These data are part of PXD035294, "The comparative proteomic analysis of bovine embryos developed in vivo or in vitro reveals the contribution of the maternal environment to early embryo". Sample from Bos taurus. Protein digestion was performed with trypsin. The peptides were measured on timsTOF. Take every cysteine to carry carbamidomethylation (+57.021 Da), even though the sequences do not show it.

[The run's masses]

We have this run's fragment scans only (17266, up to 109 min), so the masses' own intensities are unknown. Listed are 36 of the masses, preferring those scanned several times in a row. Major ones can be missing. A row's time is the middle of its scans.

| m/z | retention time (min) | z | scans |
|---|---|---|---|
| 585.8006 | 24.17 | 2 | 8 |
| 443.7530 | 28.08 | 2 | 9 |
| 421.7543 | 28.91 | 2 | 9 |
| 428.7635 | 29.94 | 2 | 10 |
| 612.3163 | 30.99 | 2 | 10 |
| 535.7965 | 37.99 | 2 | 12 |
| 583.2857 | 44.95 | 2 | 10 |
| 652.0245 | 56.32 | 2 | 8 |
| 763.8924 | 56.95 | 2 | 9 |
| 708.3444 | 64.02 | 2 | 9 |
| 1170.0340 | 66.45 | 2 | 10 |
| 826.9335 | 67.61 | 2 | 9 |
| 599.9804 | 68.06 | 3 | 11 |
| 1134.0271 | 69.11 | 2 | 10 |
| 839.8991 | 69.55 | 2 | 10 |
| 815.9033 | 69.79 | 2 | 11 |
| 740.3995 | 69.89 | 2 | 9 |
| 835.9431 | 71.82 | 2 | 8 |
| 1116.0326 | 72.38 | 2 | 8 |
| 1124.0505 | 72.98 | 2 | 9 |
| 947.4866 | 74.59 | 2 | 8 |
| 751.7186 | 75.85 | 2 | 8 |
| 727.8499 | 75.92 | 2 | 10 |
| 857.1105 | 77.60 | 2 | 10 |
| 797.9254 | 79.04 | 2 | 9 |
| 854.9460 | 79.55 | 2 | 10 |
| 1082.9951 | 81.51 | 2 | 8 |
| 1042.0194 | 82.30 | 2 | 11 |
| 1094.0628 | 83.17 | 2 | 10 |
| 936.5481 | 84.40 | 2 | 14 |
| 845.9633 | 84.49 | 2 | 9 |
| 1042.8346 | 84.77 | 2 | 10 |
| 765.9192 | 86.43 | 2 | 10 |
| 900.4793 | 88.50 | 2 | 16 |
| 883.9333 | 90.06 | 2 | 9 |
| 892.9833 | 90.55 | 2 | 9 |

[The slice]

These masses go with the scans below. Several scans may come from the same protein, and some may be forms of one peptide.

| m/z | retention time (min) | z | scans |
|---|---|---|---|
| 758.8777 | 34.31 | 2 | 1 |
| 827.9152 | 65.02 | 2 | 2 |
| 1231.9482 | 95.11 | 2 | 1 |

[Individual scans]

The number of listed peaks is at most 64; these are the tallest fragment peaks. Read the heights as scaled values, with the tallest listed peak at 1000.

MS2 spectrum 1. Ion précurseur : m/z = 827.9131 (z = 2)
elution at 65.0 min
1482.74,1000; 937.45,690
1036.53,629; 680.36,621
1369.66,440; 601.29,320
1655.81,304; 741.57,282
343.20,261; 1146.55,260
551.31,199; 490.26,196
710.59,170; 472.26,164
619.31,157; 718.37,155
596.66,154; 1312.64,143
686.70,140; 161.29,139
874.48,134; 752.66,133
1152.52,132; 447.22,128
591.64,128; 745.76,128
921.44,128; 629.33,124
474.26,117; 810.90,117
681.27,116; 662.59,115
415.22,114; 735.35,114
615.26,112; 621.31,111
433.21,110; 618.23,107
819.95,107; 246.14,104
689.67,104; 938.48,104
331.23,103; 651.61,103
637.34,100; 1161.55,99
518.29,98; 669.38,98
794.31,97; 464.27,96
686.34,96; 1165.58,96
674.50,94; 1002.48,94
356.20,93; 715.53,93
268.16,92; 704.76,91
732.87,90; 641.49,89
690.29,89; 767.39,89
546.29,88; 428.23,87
Possible peptides: {"ATIGFEVQEEGYLAK": "high"}
Source protein: Dihydrolipoyllysine-residue acetyltransferase component of pyruvate dehydrogenase complex (DLAT, P11180)
Fragment assignments: 268.16 (b3-H2O), 331.23 (y3), 343.20 (b4), 433.21 (int. GFEV), 472.26 (b5-H2O), 490.26 (b5), 551.31 (y5), 601.29 (b6-H2O), 619.31 (b6), 680.36 (y6), 718.37 (b7), 732.87 (y13-H2O^2), 937.45 (y8), 1036.53 (y9), 1161.55 (b11), 1165.58 (y10), 1312.64 (y11), 1369.66 (y12), 1482.74 (y13)

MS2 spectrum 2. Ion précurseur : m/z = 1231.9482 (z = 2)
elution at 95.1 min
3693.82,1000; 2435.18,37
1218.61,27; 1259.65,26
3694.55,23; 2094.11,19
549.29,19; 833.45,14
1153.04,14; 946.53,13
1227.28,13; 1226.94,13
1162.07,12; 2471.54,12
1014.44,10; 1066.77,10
Possible peptides: no confident match

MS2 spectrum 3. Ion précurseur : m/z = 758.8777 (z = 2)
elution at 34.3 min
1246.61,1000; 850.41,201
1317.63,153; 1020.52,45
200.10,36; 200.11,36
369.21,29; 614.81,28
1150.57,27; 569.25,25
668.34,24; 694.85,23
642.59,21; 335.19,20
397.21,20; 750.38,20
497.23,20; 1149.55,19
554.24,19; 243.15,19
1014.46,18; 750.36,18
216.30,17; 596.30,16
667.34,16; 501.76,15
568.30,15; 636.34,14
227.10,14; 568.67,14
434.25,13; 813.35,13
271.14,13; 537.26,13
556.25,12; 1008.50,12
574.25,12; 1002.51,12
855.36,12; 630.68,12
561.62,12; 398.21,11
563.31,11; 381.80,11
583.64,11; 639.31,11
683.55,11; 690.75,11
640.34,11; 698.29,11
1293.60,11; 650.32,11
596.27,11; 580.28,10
Possible peptides: {"GAAAPEGLSEAEVTSK": "high"}
Source protein: Nuclear autoantigenic sperm protein (NASP, Q2T9P4)
Fragment assignments: 200.10 (b3), 227.10 (int. PE), 243.15 (a4), 271.14 (b4), 335.19 (y3), 434.25 (y4), 497.23 (b6), 501.76 (y10-H2O^2), 563.31 (y5), 614.81 (y12-H2O^2), 650.32 (y13-H2O^2), 667.34 (b8), 694.85 (y14^2), 750.36 (prec-NH3^2), 850.41 (y8), 1002.51 (y10-H2O), 1020.52 (y10), 1149.55 (y11), 1246.61 (y12), 1317.63 (y13)

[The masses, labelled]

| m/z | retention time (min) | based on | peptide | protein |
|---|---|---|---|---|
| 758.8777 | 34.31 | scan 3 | GAAAPEGLSEAEVTSK | NASP |
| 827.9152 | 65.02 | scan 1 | ATIGFEVQEEGYLAK | DLAT |
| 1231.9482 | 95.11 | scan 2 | unknown | - |